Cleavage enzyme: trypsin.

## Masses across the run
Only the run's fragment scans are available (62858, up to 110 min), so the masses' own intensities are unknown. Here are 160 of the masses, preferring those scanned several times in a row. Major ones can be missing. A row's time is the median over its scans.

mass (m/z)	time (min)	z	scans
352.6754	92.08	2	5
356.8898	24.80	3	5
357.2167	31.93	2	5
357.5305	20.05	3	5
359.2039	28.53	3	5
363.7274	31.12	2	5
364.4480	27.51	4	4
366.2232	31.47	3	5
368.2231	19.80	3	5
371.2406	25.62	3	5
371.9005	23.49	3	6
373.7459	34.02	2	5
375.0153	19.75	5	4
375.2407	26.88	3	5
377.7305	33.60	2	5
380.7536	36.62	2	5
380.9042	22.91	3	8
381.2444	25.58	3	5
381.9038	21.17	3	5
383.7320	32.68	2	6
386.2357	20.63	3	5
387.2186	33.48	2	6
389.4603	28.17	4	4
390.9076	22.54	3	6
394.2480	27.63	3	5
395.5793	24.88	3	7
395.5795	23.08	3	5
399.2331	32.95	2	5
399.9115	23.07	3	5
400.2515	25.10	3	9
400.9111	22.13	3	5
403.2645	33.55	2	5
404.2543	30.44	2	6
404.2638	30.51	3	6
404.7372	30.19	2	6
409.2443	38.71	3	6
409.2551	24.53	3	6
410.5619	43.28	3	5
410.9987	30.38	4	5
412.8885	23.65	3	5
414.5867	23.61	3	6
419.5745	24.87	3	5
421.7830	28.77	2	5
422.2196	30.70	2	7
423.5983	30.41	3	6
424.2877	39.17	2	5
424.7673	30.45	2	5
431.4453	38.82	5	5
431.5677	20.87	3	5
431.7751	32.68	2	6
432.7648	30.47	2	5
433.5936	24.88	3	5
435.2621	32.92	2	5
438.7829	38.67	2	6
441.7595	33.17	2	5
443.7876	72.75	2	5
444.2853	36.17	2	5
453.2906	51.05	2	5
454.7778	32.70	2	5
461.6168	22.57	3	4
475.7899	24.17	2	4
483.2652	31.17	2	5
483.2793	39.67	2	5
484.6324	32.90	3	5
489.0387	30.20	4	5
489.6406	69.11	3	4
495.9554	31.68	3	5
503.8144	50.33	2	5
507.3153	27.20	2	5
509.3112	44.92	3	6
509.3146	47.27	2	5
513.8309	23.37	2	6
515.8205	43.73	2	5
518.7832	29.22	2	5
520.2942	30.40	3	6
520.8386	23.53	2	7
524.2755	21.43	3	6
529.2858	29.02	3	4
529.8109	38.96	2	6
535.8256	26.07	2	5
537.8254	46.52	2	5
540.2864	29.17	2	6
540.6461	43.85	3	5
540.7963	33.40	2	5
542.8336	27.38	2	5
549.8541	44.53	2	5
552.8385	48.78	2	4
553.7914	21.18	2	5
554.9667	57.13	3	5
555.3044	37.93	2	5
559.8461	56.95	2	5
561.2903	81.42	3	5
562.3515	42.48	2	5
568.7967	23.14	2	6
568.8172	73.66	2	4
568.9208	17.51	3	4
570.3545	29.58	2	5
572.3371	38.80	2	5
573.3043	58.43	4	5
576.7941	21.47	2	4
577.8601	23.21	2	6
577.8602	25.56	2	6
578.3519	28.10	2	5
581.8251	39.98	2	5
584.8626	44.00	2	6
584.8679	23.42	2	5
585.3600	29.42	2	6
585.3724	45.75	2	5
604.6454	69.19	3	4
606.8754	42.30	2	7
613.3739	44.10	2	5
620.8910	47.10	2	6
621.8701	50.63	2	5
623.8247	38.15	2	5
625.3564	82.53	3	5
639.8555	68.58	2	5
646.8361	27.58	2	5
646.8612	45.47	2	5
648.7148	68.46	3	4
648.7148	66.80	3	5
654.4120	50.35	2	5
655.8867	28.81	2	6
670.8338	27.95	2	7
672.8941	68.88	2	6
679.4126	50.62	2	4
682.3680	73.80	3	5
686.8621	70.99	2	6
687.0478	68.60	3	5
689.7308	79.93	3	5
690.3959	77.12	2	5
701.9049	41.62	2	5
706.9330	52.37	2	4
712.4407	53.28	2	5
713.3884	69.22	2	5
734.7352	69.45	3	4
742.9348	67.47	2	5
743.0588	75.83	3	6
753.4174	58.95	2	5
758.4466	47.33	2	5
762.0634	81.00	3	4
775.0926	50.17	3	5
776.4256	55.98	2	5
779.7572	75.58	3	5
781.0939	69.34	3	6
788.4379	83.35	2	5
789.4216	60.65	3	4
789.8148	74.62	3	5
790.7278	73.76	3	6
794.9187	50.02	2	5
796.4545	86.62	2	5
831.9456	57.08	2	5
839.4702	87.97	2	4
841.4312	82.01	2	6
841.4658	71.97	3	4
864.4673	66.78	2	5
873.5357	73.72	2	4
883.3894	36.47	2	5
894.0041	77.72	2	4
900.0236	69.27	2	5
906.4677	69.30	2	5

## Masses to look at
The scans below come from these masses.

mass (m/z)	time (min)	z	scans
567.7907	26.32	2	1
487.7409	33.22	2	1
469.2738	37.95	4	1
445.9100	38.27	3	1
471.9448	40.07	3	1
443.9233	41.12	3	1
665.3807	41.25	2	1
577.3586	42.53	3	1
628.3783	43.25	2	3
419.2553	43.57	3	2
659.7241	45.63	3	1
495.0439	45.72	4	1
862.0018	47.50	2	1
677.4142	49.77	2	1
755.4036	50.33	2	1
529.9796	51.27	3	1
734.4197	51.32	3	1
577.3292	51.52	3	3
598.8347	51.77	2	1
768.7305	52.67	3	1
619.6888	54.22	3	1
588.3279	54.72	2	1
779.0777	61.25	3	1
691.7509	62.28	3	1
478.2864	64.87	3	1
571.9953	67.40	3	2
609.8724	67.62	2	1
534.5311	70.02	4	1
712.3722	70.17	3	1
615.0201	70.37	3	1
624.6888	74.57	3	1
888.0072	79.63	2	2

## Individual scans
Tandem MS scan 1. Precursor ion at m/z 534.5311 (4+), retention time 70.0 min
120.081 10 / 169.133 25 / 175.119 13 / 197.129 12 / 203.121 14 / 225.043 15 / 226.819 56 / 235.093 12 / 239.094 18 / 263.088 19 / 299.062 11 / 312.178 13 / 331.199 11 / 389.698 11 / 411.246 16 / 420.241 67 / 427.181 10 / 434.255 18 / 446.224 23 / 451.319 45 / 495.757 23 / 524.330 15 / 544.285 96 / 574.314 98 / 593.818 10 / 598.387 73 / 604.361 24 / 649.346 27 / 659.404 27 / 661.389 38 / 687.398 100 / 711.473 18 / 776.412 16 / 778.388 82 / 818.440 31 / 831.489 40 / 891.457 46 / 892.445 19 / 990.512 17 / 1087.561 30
Interpreted peaks: 687.398 [b4] | 574.314 [b3] | 544.285 [y9++] | 420.241 [b1] | 661.389 [y5] | 818.440 [b5] | 1087.561 [y9] | 659.404 [a4] | 169.133 [int VP-CO] | 446.224 [y7++] | 495.757 [y8++] | 263.088 [int MM] | 990.512 [y8] | 776.412 [y6] | 411.246 [y3] | 524.330 [y4] | 312.178 [y2] | 175.119 [y1] | 235.093 [int MM-CO] | 197.129 [int VP] | 331.199 [y5++] | 593.818 [y10++] | 427.181 [int PVDD]
Peptide call: [TMTpro]-DPGLMMVPVDDHLVHR
How sure: 0.99

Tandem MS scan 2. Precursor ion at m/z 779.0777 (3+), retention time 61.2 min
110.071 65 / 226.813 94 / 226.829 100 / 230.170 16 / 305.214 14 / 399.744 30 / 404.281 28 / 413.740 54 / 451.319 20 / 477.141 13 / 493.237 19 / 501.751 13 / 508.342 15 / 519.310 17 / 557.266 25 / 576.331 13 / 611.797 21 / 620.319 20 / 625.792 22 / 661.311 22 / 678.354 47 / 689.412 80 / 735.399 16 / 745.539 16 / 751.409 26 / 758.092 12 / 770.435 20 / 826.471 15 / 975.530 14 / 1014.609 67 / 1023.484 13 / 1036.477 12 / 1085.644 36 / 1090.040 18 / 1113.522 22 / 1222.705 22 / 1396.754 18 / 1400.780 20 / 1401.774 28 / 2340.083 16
Interpreted peaks: 1014.609 [y8] | 110.071 [immonium H] | 1085.644 [y9] | 557.266 [b7++] | 1113.522 [b7] | 1222.705 [y10] | 661.311 [b9++] | 625.792 [b8++] | 620.319 [b3] | 493.237 [b6++] | 305.214 [whole tag]
Peptide call: [TMTpro]-AEDHNNQHAPLFLQQLR
How sure: 0.90

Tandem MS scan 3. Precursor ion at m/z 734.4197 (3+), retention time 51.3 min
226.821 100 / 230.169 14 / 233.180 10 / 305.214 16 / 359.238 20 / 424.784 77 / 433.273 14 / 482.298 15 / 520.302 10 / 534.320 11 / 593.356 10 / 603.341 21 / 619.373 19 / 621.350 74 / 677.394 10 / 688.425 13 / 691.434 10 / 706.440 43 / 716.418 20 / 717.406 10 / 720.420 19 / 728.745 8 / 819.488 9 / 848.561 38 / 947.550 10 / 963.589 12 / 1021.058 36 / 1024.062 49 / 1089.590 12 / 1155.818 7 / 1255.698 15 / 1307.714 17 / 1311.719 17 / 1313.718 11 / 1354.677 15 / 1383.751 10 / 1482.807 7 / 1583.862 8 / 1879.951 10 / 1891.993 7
Interpreted peaks: 424.784 [y5++] | 848.561 [y5] | 720.420 [b4] | 619.373 [b3] | 305.214 [whole tag] | 520.302 [b2] | 947.550 [b6] | 819.488 [b5] | 728.745 [precursor-NH3+++]
Peptide call: [TMTpro]-SQVTVQYENGIAK[TMTpro]R
How sure: 0.60

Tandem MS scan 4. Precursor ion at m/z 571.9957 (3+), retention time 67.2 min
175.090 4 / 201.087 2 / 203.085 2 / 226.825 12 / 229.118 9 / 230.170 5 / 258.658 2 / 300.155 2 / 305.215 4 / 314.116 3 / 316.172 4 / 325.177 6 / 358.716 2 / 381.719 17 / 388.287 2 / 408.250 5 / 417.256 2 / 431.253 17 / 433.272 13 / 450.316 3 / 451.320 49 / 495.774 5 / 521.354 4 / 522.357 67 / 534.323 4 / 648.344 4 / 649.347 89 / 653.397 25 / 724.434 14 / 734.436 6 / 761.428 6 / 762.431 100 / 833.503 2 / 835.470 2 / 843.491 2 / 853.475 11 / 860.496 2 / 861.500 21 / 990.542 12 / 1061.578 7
Interpreted peaks: 762.431 [b4] | 649.347 [b3] | 522.357 [y2] | 451.320 [y1] | 653.397 [y3] | 861.500 [b5] | 724.434 [y4] | 433.272 [b1] | 990.542 [b6] | 853.475 [y5] | 229.118 [int DL] | 1061.578 [b7] | 734.436 [a4] | 175.090 [int AM-CO] | 305.215 [whole tag] | 534.323 [b2] | 835.470 [y5-H2O] | 203.085 [int AM] | 201.087 [int EA] | 843.491 [b5-H2O] | 300.155 [int VEA] | 833.503 [a5]
Peptide call: [TMTpro]-QTDLVEAMAK[TMTpro]
How sure: 0.99

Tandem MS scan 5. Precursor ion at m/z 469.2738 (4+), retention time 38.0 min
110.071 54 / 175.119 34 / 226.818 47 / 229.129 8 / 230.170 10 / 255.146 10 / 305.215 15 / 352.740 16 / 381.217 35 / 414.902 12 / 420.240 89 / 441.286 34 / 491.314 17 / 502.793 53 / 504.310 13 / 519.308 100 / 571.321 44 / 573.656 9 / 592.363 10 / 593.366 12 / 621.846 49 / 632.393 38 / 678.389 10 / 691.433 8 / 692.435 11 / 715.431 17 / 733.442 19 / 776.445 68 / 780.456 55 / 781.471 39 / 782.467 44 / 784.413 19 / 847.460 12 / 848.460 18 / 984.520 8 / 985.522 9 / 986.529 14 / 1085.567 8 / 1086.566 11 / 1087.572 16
Interpreted peaks: 519.308 [b2] | 420.240 [b1] | 110.071 [immonium H] | 502.793 [y6++] | 621.846 [y8++] | 571.321 [y7++] | 632.393 [b3] | 381.217 [y7+++] | 175.119 [y1] | 733.442 [b4] | 491.314 [a2] | 715.431 [b4-H2O] | 352.740 [y3++] | 305.215 [whole tag] | 414.902 [y8+++] | 255.146 [y2-NH3] | 678.389 [y9++]
Peptide call: [TMTpro]-DVITHGQDK[TMTpro]PR
How sure: 0.99

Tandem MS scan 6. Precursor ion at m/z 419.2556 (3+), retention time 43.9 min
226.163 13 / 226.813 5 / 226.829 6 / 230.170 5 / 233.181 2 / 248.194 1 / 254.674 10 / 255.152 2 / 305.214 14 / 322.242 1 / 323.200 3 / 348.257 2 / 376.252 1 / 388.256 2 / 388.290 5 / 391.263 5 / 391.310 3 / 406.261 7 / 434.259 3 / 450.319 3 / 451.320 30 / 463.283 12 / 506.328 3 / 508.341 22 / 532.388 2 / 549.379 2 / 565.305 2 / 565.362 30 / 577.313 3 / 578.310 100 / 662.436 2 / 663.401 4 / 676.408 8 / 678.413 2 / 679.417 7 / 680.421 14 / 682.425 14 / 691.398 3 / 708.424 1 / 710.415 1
Interpreted peaks: 578.310 [b3] | 565.362 [y3] | 451.320 [y1] | 508.341 [y2] | 305.214 [whole tag] | 226.163 [y1++] | 463.283 [b2] | 254.674 [y2++] | 406.261 [b1] | 663.401 [a4] | 691.398 [b4]
Peptide call: [TMTpro]-TGDLGGK[TMTpro]
How sure: 0.95

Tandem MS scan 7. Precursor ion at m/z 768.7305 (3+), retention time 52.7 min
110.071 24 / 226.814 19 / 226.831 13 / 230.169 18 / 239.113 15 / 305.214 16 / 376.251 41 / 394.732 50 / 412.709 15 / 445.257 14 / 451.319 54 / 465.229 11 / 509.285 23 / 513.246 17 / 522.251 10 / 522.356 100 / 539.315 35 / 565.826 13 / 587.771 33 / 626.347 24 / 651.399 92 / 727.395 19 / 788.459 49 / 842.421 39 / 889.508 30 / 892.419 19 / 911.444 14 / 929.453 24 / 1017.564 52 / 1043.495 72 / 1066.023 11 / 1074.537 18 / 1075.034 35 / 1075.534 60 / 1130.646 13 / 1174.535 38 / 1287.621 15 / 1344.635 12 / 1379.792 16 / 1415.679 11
Interpreted peaks: 522.356 [y2] | 651.399 [y3] | 1043.495 [b7] | 451.319 [y1] | 1017.564 [y7] | 394.732 [y4++] | 788.459 [y4] | 376.251 [b1] | 842.421 [b5] | 1174.535 [b8] | 539.315 [b2] | 889.508 [y5] | 110.071 [immonium H] | 626.347 [b3] | 929.453 [b6] | 509.285 [y7++] | 727.395 [b4] | 305.214 [whole tag] | 1287.621 [b9] | 239.113 [int TH] | 445.257 [y5++] | 911.444 [b6-H2O] | 1130.646 [y8] | 565.826 [y8++] | 1344.635 [b10] | 1415.679 [b11]
Peptide call: [TMTpro]-AYSTDSNMLGATHEAK[TMTpro]
How sure: 0.99

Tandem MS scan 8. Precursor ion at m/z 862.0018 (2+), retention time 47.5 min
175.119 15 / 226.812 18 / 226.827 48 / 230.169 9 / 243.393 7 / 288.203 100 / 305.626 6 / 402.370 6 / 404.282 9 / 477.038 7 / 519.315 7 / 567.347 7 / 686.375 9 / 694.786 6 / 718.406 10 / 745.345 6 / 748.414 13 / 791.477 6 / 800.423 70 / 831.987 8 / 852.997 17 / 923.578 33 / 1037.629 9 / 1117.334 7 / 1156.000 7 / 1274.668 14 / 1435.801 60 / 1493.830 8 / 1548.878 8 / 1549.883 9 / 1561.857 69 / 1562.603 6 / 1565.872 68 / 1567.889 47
Interpreted peaks: 288.203 [y2] | 800.423 [y7] | 1435.801 [b8] | 923.578 [b3] | 852.997 [precursor-H2O++] | 175.119 [y1] | 718.406 [b8++] | 1037.629 [b4] | 1549.883 [b9 isotope] | 686.375 [y6] | 1548.878 [b9]
Peptide call: [TMTpro]-AK[TMTpro]DNPVSDIR
How sure: 0.90

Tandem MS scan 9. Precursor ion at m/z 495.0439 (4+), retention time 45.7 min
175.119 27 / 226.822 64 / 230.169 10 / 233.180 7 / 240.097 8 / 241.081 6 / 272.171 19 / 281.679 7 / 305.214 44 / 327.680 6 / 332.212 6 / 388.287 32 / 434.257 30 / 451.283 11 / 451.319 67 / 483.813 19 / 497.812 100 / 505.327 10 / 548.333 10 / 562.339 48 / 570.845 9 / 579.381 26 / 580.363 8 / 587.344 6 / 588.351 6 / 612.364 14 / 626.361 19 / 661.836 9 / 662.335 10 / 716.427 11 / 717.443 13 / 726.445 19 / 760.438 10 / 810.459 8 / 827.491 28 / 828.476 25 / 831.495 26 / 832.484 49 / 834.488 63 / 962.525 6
Interpreted peaks: 497.812 [b3++] | 451.319 [y1] | 305.214 [whole tag] | 434.257 [b1] | 579.381 [y2] | 726.445 [y3] | 626.361 [b5++] | 281.679 [y2-NH3++]
Peptide call: [TMTpro]-EQK[TMTpro]EQFQK[TMTpro]
How sure: 0.99

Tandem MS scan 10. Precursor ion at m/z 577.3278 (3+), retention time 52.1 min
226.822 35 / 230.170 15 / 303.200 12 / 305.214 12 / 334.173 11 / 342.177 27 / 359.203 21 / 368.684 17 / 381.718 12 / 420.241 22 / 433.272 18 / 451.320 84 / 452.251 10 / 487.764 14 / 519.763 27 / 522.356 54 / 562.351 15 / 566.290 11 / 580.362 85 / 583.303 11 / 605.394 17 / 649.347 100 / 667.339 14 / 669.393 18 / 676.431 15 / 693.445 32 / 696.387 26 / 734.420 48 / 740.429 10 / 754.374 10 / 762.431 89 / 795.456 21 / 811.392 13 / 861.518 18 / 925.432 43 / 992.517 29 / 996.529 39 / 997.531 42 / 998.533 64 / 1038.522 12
Relative to scan 4, this peptide measures about 16.00 Da heavier. The peaks in common include scan 4's b1, b3, b4, y1 and y2. Shifted by that mass: scan 4's y3 to 669.393, y4 to 740.429.
Interpreted peaks: 649.347 [b3] | 762.431 [b4] | 451.320 [y1] | 522.356 [y2] | 433.272 [b1] | 669.393 [y3] | 605.394 [y3-CH4SO] | 676.431 [y4-CH4SO] | 305.214 [whole tag] | 740.429 [y4]
Peptide call: [TMTpro]-QTDLVEAM[Oxidation]AK[TMTpro]
How sure: 0.99
Looks chimeric with: [TMTpro]-DYLVPSR [z=2] - 359.203 [y3] | 583.303 [b2] | 696.387 [b3] | 734.420 [y6] | 795.456 [b4]

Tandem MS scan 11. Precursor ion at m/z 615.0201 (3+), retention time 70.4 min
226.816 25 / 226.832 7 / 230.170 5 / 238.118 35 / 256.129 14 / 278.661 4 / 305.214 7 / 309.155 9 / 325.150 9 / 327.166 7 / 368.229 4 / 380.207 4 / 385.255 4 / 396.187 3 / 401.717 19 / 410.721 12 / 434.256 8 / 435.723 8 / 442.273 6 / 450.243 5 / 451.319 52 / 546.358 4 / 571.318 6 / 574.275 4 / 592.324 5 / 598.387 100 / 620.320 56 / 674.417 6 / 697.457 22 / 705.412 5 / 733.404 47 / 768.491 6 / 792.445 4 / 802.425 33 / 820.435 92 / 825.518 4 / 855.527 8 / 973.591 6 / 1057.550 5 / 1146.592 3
Interpreted peaks: 598.387 [y2] | 820.435 [b5] | 620.320 [b3] | 451.319 [y1] | 733.404 [b4] | 238.118 [int SPA-H2O] | 802.425 [b5-H2O] | 697.457 [y3] | 256.129 [int SPA] | 434.256 [b1] | 855.527 [y5] | 327.166 [int PASA] | 305.214 [whole tag] | 768.491 [y4] | 705.412 [a4] | 592.324 [a3] | 1057.550 [b8-H2O] | 792.445 [a5] | 1146.592 [b9]
Peptide call: [TMTpro]-EGEISPASAVFK[TMTpro]
How sure: 0.99

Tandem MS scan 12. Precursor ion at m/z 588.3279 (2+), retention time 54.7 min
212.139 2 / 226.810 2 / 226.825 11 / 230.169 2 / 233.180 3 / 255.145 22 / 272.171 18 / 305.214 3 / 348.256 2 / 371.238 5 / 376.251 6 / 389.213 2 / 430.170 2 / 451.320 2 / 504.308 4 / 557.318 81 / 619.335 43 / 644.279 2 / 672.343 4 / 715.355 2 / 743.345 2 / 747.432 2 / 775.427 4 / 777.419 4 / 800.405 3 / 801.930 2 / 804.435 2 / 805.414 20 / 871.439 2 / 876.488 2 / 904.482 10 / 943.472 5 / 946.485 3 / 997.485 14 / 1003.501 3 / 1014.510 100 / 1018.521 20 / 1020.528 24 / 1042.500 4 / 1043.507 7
Interpreted peaks: 557.318 [y4] | 619.335 [b3] | 255.145 [y2-NH3] | 805.414 [b4] | 272.171 [y2] | 904.482 [b5] | 376.251 [b1] | 371.238 [y3] | 777.419 [a4] | 504.308 [b2] | 672.343 [y5] | 800.405 [y6] | 305.214 [whole tag] | 876.488 [a5] | 430.170 [int QDW] | 348.256 [a1]
Peptide call: [TMTpro]-AQDWVPR
How sure: 0.99

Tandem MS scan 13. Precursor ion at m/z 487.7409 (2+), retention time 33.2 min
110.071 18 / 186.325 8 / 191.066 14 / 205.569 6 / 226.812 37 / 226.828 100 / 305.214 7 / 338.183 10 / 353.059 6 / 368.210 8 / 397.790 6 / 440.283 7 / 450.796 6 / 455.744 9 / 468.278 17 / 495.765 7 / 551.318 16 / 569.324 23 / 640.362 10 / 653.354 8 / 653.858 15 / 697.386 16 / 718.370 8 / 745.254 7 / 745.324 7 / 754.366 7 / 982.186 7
Interpreted peaks: nothing assigned
Peptide call: unassigned

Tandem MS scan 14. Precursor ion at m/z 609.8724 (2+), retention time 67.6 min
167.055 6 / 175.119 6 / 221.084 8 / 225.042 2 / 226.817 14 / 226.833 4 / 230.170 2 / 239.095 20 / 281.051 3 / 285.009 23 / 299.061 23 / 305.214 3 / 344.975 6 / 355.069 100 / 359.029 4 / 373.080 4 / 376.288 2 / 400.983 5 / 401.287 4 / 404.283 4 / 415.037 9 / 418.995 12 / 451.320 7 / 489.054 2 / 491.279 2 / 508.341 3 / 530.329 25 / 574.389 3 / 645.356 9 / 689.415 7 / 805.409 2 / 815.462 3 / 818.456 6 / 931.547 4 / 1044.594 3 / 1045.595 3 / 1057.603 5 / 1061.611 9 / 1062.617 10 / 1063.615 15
Interpreted peaks: 530.329 [y4] | 645.356 [y5] | 689.415 [b4] | 818.456 [b5] | 175.119 [y1] | 404.283 [b1] | 931.547 [b6] | 401.287 [y3] | 815.462 [y7] | 305.214 [whole tag] | 574.389 [b3] | 376.288 [a1]
Peptide call: [TMTpro]-VGIN[Deamidated]ELLR
How sure: 0.99

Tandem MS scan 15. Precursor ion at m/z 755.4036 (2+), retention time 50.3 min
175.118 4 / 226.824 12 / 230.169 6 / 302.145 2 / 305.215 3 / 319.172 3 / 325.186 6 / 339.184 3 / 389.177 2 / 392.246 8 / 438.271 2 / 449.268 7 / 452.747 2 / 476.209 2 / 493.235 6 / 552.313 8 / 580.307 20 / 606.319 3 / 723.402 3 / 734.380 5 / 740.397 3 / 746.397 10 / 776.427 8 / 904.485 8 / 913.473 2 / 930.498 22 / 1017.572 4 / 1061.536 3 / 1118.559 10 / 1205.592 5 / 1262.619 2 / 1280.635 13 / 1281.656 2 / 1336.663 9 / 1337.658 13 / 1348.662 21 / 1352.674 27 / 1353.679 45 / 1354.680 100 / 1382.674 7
Interpreted peaks: 930.498 [y9] | 580.307 [b3] | 1118.559 [y11] | 746.397 [precursor-H2O++] | 776.427 [b5] | 904.485 [b6] | 552.313 [a3] | 392.246 [b1] | 449.268 [b2] | 325.186 [int PVQ] | 493.235 [y5] | 734.380 [y7] | 175.118 [y1] | 1017.572 [b7] | 1061.536 [y10] | 606.319 [y6] | 319.172 [y3] | 305.215 [whole tag] | 476.209 [y5-NH3] | 913.473 [y9-NH3] | 438.271 [int PVQI] | 302.145 [y3-NH3] | 389.177 [y4-NH3]
Peptide call: [TMTpro]-SGMPVQISSGSR
How sure: 0.99

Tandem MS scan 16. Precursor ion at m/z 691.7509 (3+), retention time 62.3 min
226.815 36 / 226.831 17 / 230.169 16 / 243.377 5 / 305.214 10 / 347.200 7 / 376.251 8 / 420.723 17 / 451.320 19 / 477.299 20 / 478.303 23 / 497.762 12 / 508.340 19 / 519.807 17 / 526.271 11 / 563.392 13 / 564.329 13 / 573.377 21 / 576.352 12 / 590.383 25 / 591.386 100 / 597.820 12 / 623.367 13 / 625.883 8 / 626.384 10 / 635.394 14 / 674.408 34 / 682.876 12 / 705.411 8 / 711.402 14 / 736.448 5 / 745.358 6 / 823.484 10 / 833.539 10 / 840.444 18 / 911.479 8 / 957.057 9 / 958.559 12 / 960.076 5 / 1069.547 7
Interpreted peaks: 451.320 [y1] | 508.340 [y2] | 519.807 [b4++] | 623.367 [y3] | 576.352 [b5++] | 305.214 [whole tag] | 823.484 [y5] | 626.384 [b6++ isotope] | 625.883 [b6++] | 376.251 [b1] | 736.448 [y4]
Peptide call: [TMTpro]-AK[TMTpro]DDLVSIDGK[TMTpro]
How sure: 0.99

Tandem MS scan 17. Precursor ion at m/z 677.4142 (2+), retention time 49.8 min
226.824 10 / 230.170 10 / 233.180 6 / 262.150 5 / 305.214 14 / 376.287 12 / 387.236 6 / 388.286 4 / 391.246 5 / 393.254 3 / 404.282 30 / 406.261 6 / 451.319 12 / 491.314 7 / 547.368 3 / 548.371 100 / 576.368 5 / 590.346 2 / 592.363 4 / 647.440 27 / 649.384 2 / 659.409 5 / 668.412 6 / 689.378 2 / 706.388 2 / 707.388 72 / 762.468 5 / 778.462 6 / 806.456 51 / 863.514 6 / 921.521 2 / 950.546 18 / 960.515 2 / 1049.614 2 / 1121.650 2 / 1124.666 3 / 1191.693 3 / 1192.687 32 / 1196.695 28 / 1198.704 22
Interpreted peaks: 548.371 [y2] | 707.388 [b4] | 806.456 [b5] | 404.282 [b1] | 647.440 [y3] | 950.546 [y6] | 305.214 [whole tag] | 451.319 [y1] | 376.287 [a1] | 491.314 [b2] | 778.462 [a5] | 863.514 [y5] | 668.412 [precursor-H2O++] | 762.468 [y4] | 592.363 [b3] | 689.378 [b4-H2O]
Peptide call: [TMTpro]-VSTDVPK[TMTpro]
How sure: 0.99

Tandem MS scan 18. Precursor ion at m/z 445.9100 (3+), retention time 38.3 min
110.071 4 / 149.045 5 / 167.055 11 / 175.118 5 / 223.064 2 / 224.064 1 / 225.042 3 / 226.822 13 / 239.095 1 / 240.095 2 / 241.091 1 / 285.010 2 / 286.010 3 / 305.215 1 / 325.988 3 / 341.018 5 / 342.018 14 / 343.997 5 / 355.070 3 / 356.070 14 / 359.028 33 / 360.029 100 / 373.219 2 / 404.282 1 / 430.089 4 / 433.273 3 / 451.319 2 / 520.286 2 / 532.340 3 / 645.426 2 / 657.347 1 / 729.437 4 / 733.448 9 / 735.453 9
Interpreted peaks: 175.118 [y1] | 110.071 [immonium H] | 520.286 [y4] | 373.219 [y3] | 657.347 [y5] | 305.215 [whole tag] | 404.282 [b1]
Peptide call: [TMTpro]-VM[Oxidation]QHFPTR
How sure: 0.90

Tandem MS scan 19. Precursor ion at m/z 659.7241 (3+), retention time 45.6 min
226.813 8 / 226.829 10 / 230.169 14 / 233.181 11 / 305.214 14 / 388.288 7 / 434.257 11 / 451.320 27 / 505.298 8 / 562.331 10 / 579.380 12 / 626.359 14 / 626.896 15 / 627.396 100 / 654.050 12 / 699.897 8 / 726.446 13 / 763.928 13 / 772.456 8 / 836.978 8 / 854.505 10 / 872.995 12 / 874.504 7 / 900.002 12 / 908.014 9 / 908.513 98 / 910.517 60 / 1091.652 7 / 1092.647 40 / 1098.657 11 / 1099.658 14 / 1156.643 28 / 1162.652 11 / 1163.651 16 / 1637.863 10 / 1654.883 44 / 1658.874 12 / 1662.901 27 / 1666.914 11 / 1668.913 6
Same neutral mass as scan 9, in a different charge state and at about the same time. Shared peaks include scan 9's b1, b5++, y1, y2 and y3.
Interpreted peaks: 451.320 [y1] | 626.359 [b5++] | 305.214 [whole tag] | 726.446 [y3] | 763.928 [b7++] | 579.380 [y2] | 654.050 [precursor-NH3+++] | 434.257 [b1] | 854.505 [y4] | 562.331 [b4++] | 772.456 [y7++] | 699.897 [b6++]
Peptide call: [TMTpro]-EQK[TMTpro]EQFQK[TMTpro]
How sure: 0.99

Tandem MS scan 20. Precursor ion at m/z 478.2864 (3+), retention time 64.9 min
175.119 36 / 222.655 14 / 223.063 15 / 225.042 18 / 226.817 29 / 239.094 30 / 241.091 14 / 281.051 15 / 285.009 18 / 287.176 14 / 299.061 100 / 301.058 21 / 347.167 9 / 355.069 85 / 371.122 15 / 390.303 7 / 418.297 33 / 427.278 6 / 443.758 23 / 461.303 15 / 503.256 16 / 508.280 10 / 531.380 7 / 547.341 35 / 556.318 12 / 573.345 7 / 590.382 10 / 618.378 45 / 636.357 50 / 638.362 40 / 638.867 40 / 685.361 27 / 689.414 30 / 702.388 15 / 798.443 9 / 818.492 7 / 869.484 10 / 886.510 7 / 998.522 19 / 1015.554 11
Interpreted peaks: 618.378 [b3] | 175.119 [y1] | 547.341 [b2] | 418.297 [b1] | 685.361 [y5-NH3] | 443.758 [y7++] | 998.522 [y8-NH3] | 702.388 [y5] | 222.655 [y3++] | 287.176 [y4++] | 556.318 [y4-NH3] | 1015.554 [y8] | 590.382 [a3] | 869.484 [y7-NH3] | 508.280 [y8++] | 798.443 [y6-NH3] | 886.510 [y7] | 573.345 [y4] | 390.303 [a1] | 427.278 [y3-NH3]
Peptide call: [TMTpro]-LEAIEELRR
How sure: 0.99

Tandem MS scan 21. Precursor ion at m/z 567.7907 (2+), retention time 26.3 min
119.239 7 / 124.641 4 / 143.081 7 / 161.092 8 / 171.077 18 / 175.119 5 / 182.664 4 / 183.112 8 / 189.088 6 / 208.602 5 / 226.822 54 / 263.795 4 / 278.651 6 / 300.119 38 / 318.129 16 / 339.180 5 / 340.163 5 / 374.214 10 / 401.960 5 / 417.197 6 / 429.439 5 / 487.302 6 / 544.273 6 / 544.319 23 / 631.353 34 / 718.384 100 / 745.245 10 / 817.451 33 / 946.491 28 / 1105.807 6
Interpreted peaks: 718.384 [y7] | 300.119 [b3-H2O] | 631.353 [y6] | 817.451 [y8] | 946.491 [y9] | 544.319 [y5] | 171.077 [b2-H2O] | 318.129 [b3] | 374.214 [y3] | 161.092 [a2] | 417.197 [b4] | 487.302 [y4] | 189.088 [b2] | 175.119 [y1]
Peptide call: STEVSSGIQAR
How sure: 0.99

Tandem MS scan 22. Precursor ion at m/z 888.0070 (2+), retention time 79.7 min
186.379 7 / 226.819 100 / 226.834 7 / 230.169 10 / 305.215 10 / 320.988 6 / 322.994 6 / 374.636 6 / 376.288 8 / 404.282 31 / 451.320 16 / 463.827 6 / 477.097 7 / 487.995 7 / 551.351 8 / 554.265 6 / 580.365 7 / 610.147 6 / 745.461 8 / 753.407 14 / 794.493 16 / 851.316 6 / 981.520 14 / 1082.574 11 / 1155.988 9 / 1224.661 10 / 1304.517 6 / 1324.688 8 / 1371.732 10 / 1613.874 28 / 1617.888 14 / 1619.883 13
Interpreted peaks: 404.282 [b1] | 451.320 [y1] | 794.493 [y4] | 753.407 [b4] | 981.520 [b6] | 1082.574 [b7] | 305.215 [whole tag] | 1224.661 [y8] | 1371.732 [y9] | 551.351 [b2] | 1324.688 [b9] | 376.288 [a1] | 580.365 [y2]
Peptide call: [TMTpro]-VFSDIDTLEK[TMTpro]
How sure: 0.99

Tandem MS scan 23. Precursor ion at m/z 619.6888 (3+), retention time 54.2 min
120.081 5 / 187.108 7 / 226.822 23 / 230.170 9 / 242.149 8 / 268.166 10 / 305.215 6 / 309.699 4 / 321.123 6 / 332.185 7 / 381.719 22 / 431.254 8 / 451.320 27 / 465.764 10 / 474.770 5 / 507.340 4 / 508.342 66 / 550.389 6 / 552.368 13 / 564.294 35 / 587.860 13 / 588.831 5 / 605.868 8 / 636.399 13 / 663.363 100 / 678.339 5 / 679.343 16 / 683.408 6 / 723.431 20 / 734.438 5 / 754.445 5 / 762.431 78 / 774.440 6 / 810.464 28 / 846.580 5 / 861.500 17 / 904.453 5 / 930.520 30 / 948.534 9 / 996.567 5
Interpreted peaks: 663.363 [b4] | 762.431 [b5] | 508.342 [y2] | 564.294 [b3] | 930.520 [b7-H2O] | 810.464 [y5] | 451.320 [y1] | 723.431 [y4] | 861.500 [b6] | 636.399 [y3] | 948.534 [b7] | 431.254 [b2-H2O] | 187.108 [int VS] | 305.215 [whole tag] | 734.438 [a5] | 996.567 [y7]
Peptide call: [TMTpro]-SGDVVVSVSSQGK[TMTpro]
How sure: 0.99

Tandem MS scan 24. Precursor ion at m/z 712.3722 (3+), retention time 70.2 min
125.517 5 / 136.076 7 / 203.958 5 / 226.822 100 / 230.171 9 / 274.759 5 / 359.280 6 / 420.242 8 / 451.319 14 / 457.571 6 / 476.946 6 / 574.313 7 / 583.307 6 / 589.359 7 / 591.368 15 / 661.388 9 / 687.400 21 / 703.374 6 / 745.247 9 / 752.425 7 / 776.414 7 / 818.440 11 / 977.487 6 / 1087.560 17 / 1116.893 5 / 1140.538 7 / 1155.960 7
Same neutral mass as scan 1, at another charge and at about the same time. Recurring here: scan 1's b1, b3, b4, b5, y5, y6 and y9.
Interpreted peaks: 687.400 [b4] | 1087.560 [y9] | 818.440 [b5] | 661.388 [y5] | 420.242 [b1] | 776.414 [y6] | 574.313 [b3]
Peptide call: [TMTpro]-DPGLMMVPVDDHLVHR
How sure: 0.90

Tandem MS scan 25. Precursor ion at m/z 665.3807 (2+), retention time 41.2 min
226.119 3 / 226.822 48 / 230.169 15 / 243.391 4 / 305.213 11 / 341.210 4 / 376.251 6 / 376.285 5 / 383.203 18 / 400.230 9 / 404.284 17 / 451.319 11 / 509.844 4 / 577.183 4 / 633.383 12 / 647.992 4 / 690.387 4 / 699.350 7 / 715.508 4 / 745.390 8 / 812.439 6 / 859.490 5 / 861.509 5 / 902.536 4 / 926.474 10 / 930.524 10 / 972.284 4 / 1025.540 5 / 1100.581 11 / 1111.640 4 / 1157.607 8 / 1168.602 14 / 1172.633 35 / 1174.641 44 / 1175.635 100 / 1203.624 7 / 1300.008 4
Interpreted peaks: 383.203 [y3-NH3] | 404.284 [b1] | 305.213 [whole tag] | 926.474 [y9] | 930.524 [b7] | 400.230 [y3] | 699.350 [y7] | 812.439 [y8] | 859.490 [b6] | 376.285 [a1] | 902.536 [a7]
Peptide call: [TMTpro]-VNINGGAPQR
How sure: 0.99

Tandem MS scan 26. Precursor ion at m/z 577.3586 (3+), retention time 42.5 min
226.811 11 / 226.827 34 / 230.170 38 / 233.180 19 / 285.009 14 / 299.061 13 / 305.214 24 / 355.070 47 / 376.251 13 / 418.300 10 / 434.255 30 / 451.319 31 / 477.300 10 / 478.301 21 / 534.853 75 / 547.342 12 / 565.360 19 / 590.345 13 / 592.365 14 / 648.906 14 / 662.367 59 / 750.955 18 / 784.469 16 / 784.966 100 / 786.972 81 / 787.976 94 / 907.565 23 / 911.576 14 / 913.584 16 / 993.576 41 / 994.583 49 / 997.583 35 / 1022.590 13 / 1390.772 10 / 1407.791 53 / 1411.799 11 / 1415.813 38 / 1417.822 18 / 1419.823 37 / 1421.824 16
Interpreted peaks: 534.853 [y4++] | 662.367 [b3] | 451.319 [y1] | 434.255 [b1] | 305.214 [whole tag] | 648.906 [y6++] | 592.365 [y5++] | 547.342 [b2]
Peptide call: [TMTpro]-EIN[Deamidated]GQK[TMTpro]K[TMTpro]
How sure: 0.98

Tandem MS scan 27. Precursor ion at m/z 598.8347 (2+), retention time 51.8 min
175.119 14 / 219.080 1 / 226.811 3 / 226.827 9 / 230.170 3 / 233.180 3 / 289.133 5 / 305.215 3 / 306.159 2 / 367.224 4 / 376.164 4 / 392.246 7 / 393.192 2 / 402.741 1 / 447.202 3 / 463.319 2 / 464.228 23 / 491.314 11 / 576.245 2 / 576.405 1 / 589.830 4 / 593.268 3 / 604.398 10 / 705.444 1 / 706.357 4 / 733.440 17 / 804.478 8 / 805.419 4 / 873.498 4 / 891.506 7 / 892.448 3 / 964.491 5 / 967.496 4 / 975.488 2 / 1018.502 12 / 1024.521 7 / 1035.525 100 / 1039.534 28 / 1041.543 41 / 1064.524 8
Interpreted peaks: 464.228 [y4] | 733.440 [b4] | 175.119 [y1] | 491.314 [b2] | 604.398 [b3] | 804.478 [b5] | 392.246 [b1] | 891.506 [b6] | 289.133 [y2-NH3] | 873.498 [b6-H2O] | 805.419 [y7] | 589.830 [precursor-H2O++] | 706.357 [y6] | 376.164 [y3-NH3] | 593.268 [y5] | 305.215 [whole tag] | 447.202 [y4-NH3] | 393.192 [y3] | 306.159 [y2] | 463.319 [a2] | 576.245 [y5-NH3] | 576.405 [a3] | 705.444 [a4]
Peptide call: [TMTpro]-SVIEASMR
How sure: 0.99

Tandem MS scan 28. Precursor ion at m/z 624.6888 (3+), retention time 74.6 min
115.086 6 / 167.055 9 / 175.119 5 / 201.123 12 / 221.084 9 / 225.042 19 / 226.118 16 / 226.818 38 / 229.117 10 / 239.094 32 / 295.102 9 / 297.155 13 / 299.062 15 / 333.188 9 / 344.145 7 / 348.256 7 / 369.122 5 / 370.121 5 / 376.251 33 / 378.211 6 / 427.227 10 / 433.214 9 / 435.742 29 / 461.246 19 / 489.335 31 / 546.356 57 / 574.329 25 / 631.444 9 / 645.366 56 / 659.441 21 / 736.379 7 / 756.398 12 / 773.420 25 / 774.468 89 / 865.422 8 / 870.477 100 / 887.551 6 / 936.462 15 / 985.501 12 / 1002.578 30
Interpreted peaks: 870.477 [y8] | 774.468 [b5] | 546.356 [b3] | 645.366 [y6] | 376.251 [b1] | 489.335 [b2] | 1002.578 [b7] | 435.742 [y8++] | 773.420 [y7] | 574.329 [y5] | 659.441 [b4] | 461.246 [y4] | 226.118 [int PQ] | 297.155 [int PQA] | 985.501 [y9] | 201.123 [int ID-CO] | 756.398 [y7-NH3] | 229.117 [int ID] | 427.227 [y8-NH3++] | 333.188 [y3] | 631.444 [a4] | 348.256 [a1] | 344.145 [int DID] | 887.551 [b6] | 378.211 [y7-H2O++] | 175.119 [y1]
Peptide call: [TMTpro]-AIGIDIDPQAIQASR
How sure: 0.99

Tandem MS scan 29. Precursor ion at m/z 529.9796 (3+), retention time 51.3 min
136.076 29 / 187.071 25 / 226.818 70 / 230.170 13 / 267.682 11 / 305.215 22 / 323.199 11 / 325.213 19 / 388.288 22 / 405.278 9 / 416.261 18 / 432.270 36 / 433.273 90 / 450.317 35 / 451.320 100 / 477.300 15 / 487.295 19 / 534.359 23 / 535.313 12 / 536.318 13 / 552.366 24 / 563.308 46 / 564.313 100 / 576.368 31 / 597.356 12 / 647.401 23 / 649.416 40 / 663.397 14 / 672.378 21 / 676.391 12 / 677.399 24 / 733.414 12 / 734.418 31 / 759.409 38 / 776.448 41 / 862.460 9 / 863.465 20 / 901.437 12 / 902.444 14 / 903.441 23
Interpreted peaks: 451.320 [y1] | 776.448 [b5] | 649.416 [y3] | 576.368 [b3] | 136.076 [immonium Y] | 552.366 [y2] | 647.401 [b4] | 534.359 [y2-H2O] | 305.215 [whole tag] | 325.213 [y3++] | 477.300 [b2] | 267.682 [y2-H2O++]
Peptide call: [TMTpro]-TAVAEYPTK[TMTpro]
How sure: 0.99

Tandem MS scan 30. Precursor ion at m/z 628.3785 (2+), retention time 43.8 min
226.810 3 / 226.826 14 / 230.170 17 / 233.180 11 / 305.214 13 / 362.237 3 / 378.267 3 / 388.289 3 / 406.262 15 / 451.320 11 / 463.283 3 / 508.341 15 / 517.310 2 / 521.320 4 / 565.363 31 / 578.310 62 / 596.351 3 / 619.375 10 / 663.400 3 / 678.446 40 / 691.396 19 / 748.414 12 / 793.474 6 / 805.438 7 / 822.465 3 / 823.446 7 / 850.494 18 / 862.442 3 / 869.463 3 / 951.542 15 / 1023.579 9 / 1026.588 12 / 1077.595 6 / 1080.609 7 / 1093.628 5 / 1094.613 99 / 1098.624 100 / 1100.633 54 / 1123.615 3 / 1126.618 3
The same neutral mass as scan 6, in a different charge state and at about the same time. Recurring here: scan 6's b1, b2, b3, b4, y1, y2 and y3.
Interpreted peaks: 578.310 [b3] | 678.446 [y4] | 565.363 [y3] | 691.396 [b4] | 850.494 [y6] | 406.262 [b1] | 508.341 [y2] | 305.214 [whole tag] | 748.414 [b5] | 451.320 [y1] | 619.375 [precursor-H2O++] | 805.438 [b6] | 793.474 [y5] | 463.283 [b2] | 663.400 [a4] | 378.267 [a1]
Peptide call: [TMTpro]-TGDLGGK[TMTpro]
How sure: 0.99

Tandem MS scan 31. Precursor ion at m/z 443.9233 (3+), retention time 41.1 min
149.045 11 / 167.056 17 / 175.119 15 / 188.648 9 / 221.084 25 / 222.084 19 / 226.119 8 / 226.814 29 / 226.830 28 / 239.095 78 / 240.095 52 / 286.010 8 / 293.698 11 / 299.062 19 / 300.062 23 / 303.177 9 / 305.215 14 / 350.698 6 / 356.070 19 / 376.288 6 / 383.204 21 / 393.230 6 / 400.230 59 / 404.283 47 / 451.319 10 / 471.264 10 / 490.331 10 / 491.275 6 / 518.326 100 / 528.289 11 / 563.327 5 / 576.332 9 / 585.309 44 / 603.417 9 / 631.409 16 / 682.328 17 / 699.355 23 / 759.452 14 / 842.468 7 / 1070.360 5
The same neutral mass as scan 25, at another charge and at about the same time. The peaks in common include that scan's b1, y3 and y7.
Interpreted peaks: 518.326 [b2] | 400.230 [y3] | 404.283 [b1] | 585.309 [y6] | 699.355 [y7] | 383.204 [y3-NH3] | 682.328 [y7-NH3] | 631.409 [b3] | 175.119 [y1] | 305.215 [whole tag] | 528.289 [y5] | 471.264 [y4] | 490.331 [a2] | 603.417 [a3] | 303.177 [y2] | 226.119 [int PQ] | 842.468 [b6-NH3] | 376.288 [a1]
Peptide call: [TMTpro]-VNINGGAPQR
How sure: 0.99

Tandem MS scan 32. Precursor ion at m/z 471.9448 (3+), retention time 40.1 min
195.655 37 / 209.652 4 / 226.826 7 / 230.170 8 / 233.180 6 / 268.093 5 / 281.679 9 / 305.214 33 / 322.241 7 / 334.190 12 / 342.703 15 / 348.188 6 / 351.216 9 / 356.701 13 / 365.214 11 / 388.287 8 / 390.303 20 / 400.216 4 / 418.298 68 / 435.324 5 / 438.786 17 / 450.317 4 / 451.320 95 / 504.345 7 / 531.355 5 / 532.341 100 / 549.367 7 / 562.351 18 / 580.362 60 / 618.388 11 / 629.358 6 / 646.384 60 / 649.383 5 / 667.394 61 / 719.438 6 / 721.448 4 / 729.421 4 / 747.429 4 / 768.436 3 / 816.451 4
Interpreted peaks: 532.341 [b2] | 451.320 [y1] | 418.298 [b1] | 667.394 [y3] | 580.362 [y2] | 646.384 [b3] | 305.214 [whole tag] | 390.303 [a1] | 562.351 [y2-H2O] | 618.388 [a3] | 281.679 [y2-H2O++] | 504.345 [a2] | 629.358 [b3-NH3] | 719.438 [a4] | 649.383 [y3-H2O] | 747.429 [b4] | 816.451 [b5-H2O] | 729.421 [b4-H2O] | 768.436 [y4]
Peptide call: [TMTpro]-INNTSEK[TMTpro]
How sure: 0.99

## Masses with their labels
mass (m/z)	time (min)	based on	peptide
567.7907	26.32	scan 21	STEVSSGIQAR
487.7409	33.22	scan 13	no label
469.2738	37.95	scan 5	[TMTpro]-DVITHGQDK[TMTpro]PR
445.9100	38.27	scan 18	[TMTpro]-VM[Oxidation]QHFPTR
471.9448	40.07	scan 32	[TMTpro]-INNTSEK[TMTpro]
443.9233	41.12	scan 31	[TMTpro]-VNINGGAPQR
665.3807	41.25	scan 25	[TMTpro]-VNINGGAPQR
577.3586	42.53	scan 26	[TMTpro]-EIN[Deamidated]GQK[TMTpro]K[TMTpro]
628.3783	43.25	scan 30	[TMTpro]-TGDLGGK[TMTpro]
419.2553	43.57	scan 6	[TMTpro]-TGDLGGK[TMTpro]
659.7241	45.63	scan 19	[TMTpro]-EQK[TMTpro]EQFQK[TMTpro]
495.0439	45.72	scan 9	[TMTpro]-EQK[TMTpro]EQFQK[TMTpro]
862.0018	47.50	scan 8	[TMTpro]-AK[TMTpro]DNPVSDIR
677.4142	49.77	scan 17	[TMTpro]-VSTDVPK[TMTpro]
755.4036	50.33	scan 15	[TMTpro]-SGMPVQISSGSR
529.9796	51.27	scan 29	[TMTpro]-TAVAEYPTK[TMTpro]
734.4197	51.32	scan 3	[TMTpro]-SQVTVQYENGIAK[TMTpro]R (uncertain)
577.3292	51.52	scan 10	[TMTpro]-QTDLVEAM[Oxidation]AK[TMTpro]
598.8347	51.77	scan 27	[TMTpro]-SVIEASMR
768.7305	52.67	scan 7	[TMTpro]-AYSTDSNMLGATHEAK[TMTpro]
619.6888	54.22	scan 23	[TMTpro]-SGDVVVSVSSQGK[TMTpro]
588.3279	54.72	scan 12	[TMTpro]-AQDWVPR
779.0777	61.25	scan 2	[TMTpro]-AEDHNNQHAPLFLQQLR
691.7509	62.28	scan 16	[TMTpro]-AK[TMTpro]DDLVSIDGK[TMTpro]
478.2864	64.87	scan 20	[TMTpro]-LEAIEELRR
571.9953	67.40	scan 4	[TMTpro]-QTDLVEAMAK[TMTpro]
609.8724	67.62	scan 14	[TMTpro]-VGIN[Deamidated]ELLR
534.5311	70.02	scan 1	[TMTpro]-DPGLMMVPVDDHLVHR
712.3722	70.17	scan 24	[TMTpro]-DPGLMMVPVDDHLVHR
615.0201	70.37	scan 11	[TMTpro]-EGEISPASAVFK[TMTpro]
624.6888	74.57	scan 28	[TMTpro]-AIGIDIDPQAIQASR
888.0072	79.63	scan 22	[TMTpro]-VFSDIDTLEK[TMTpro]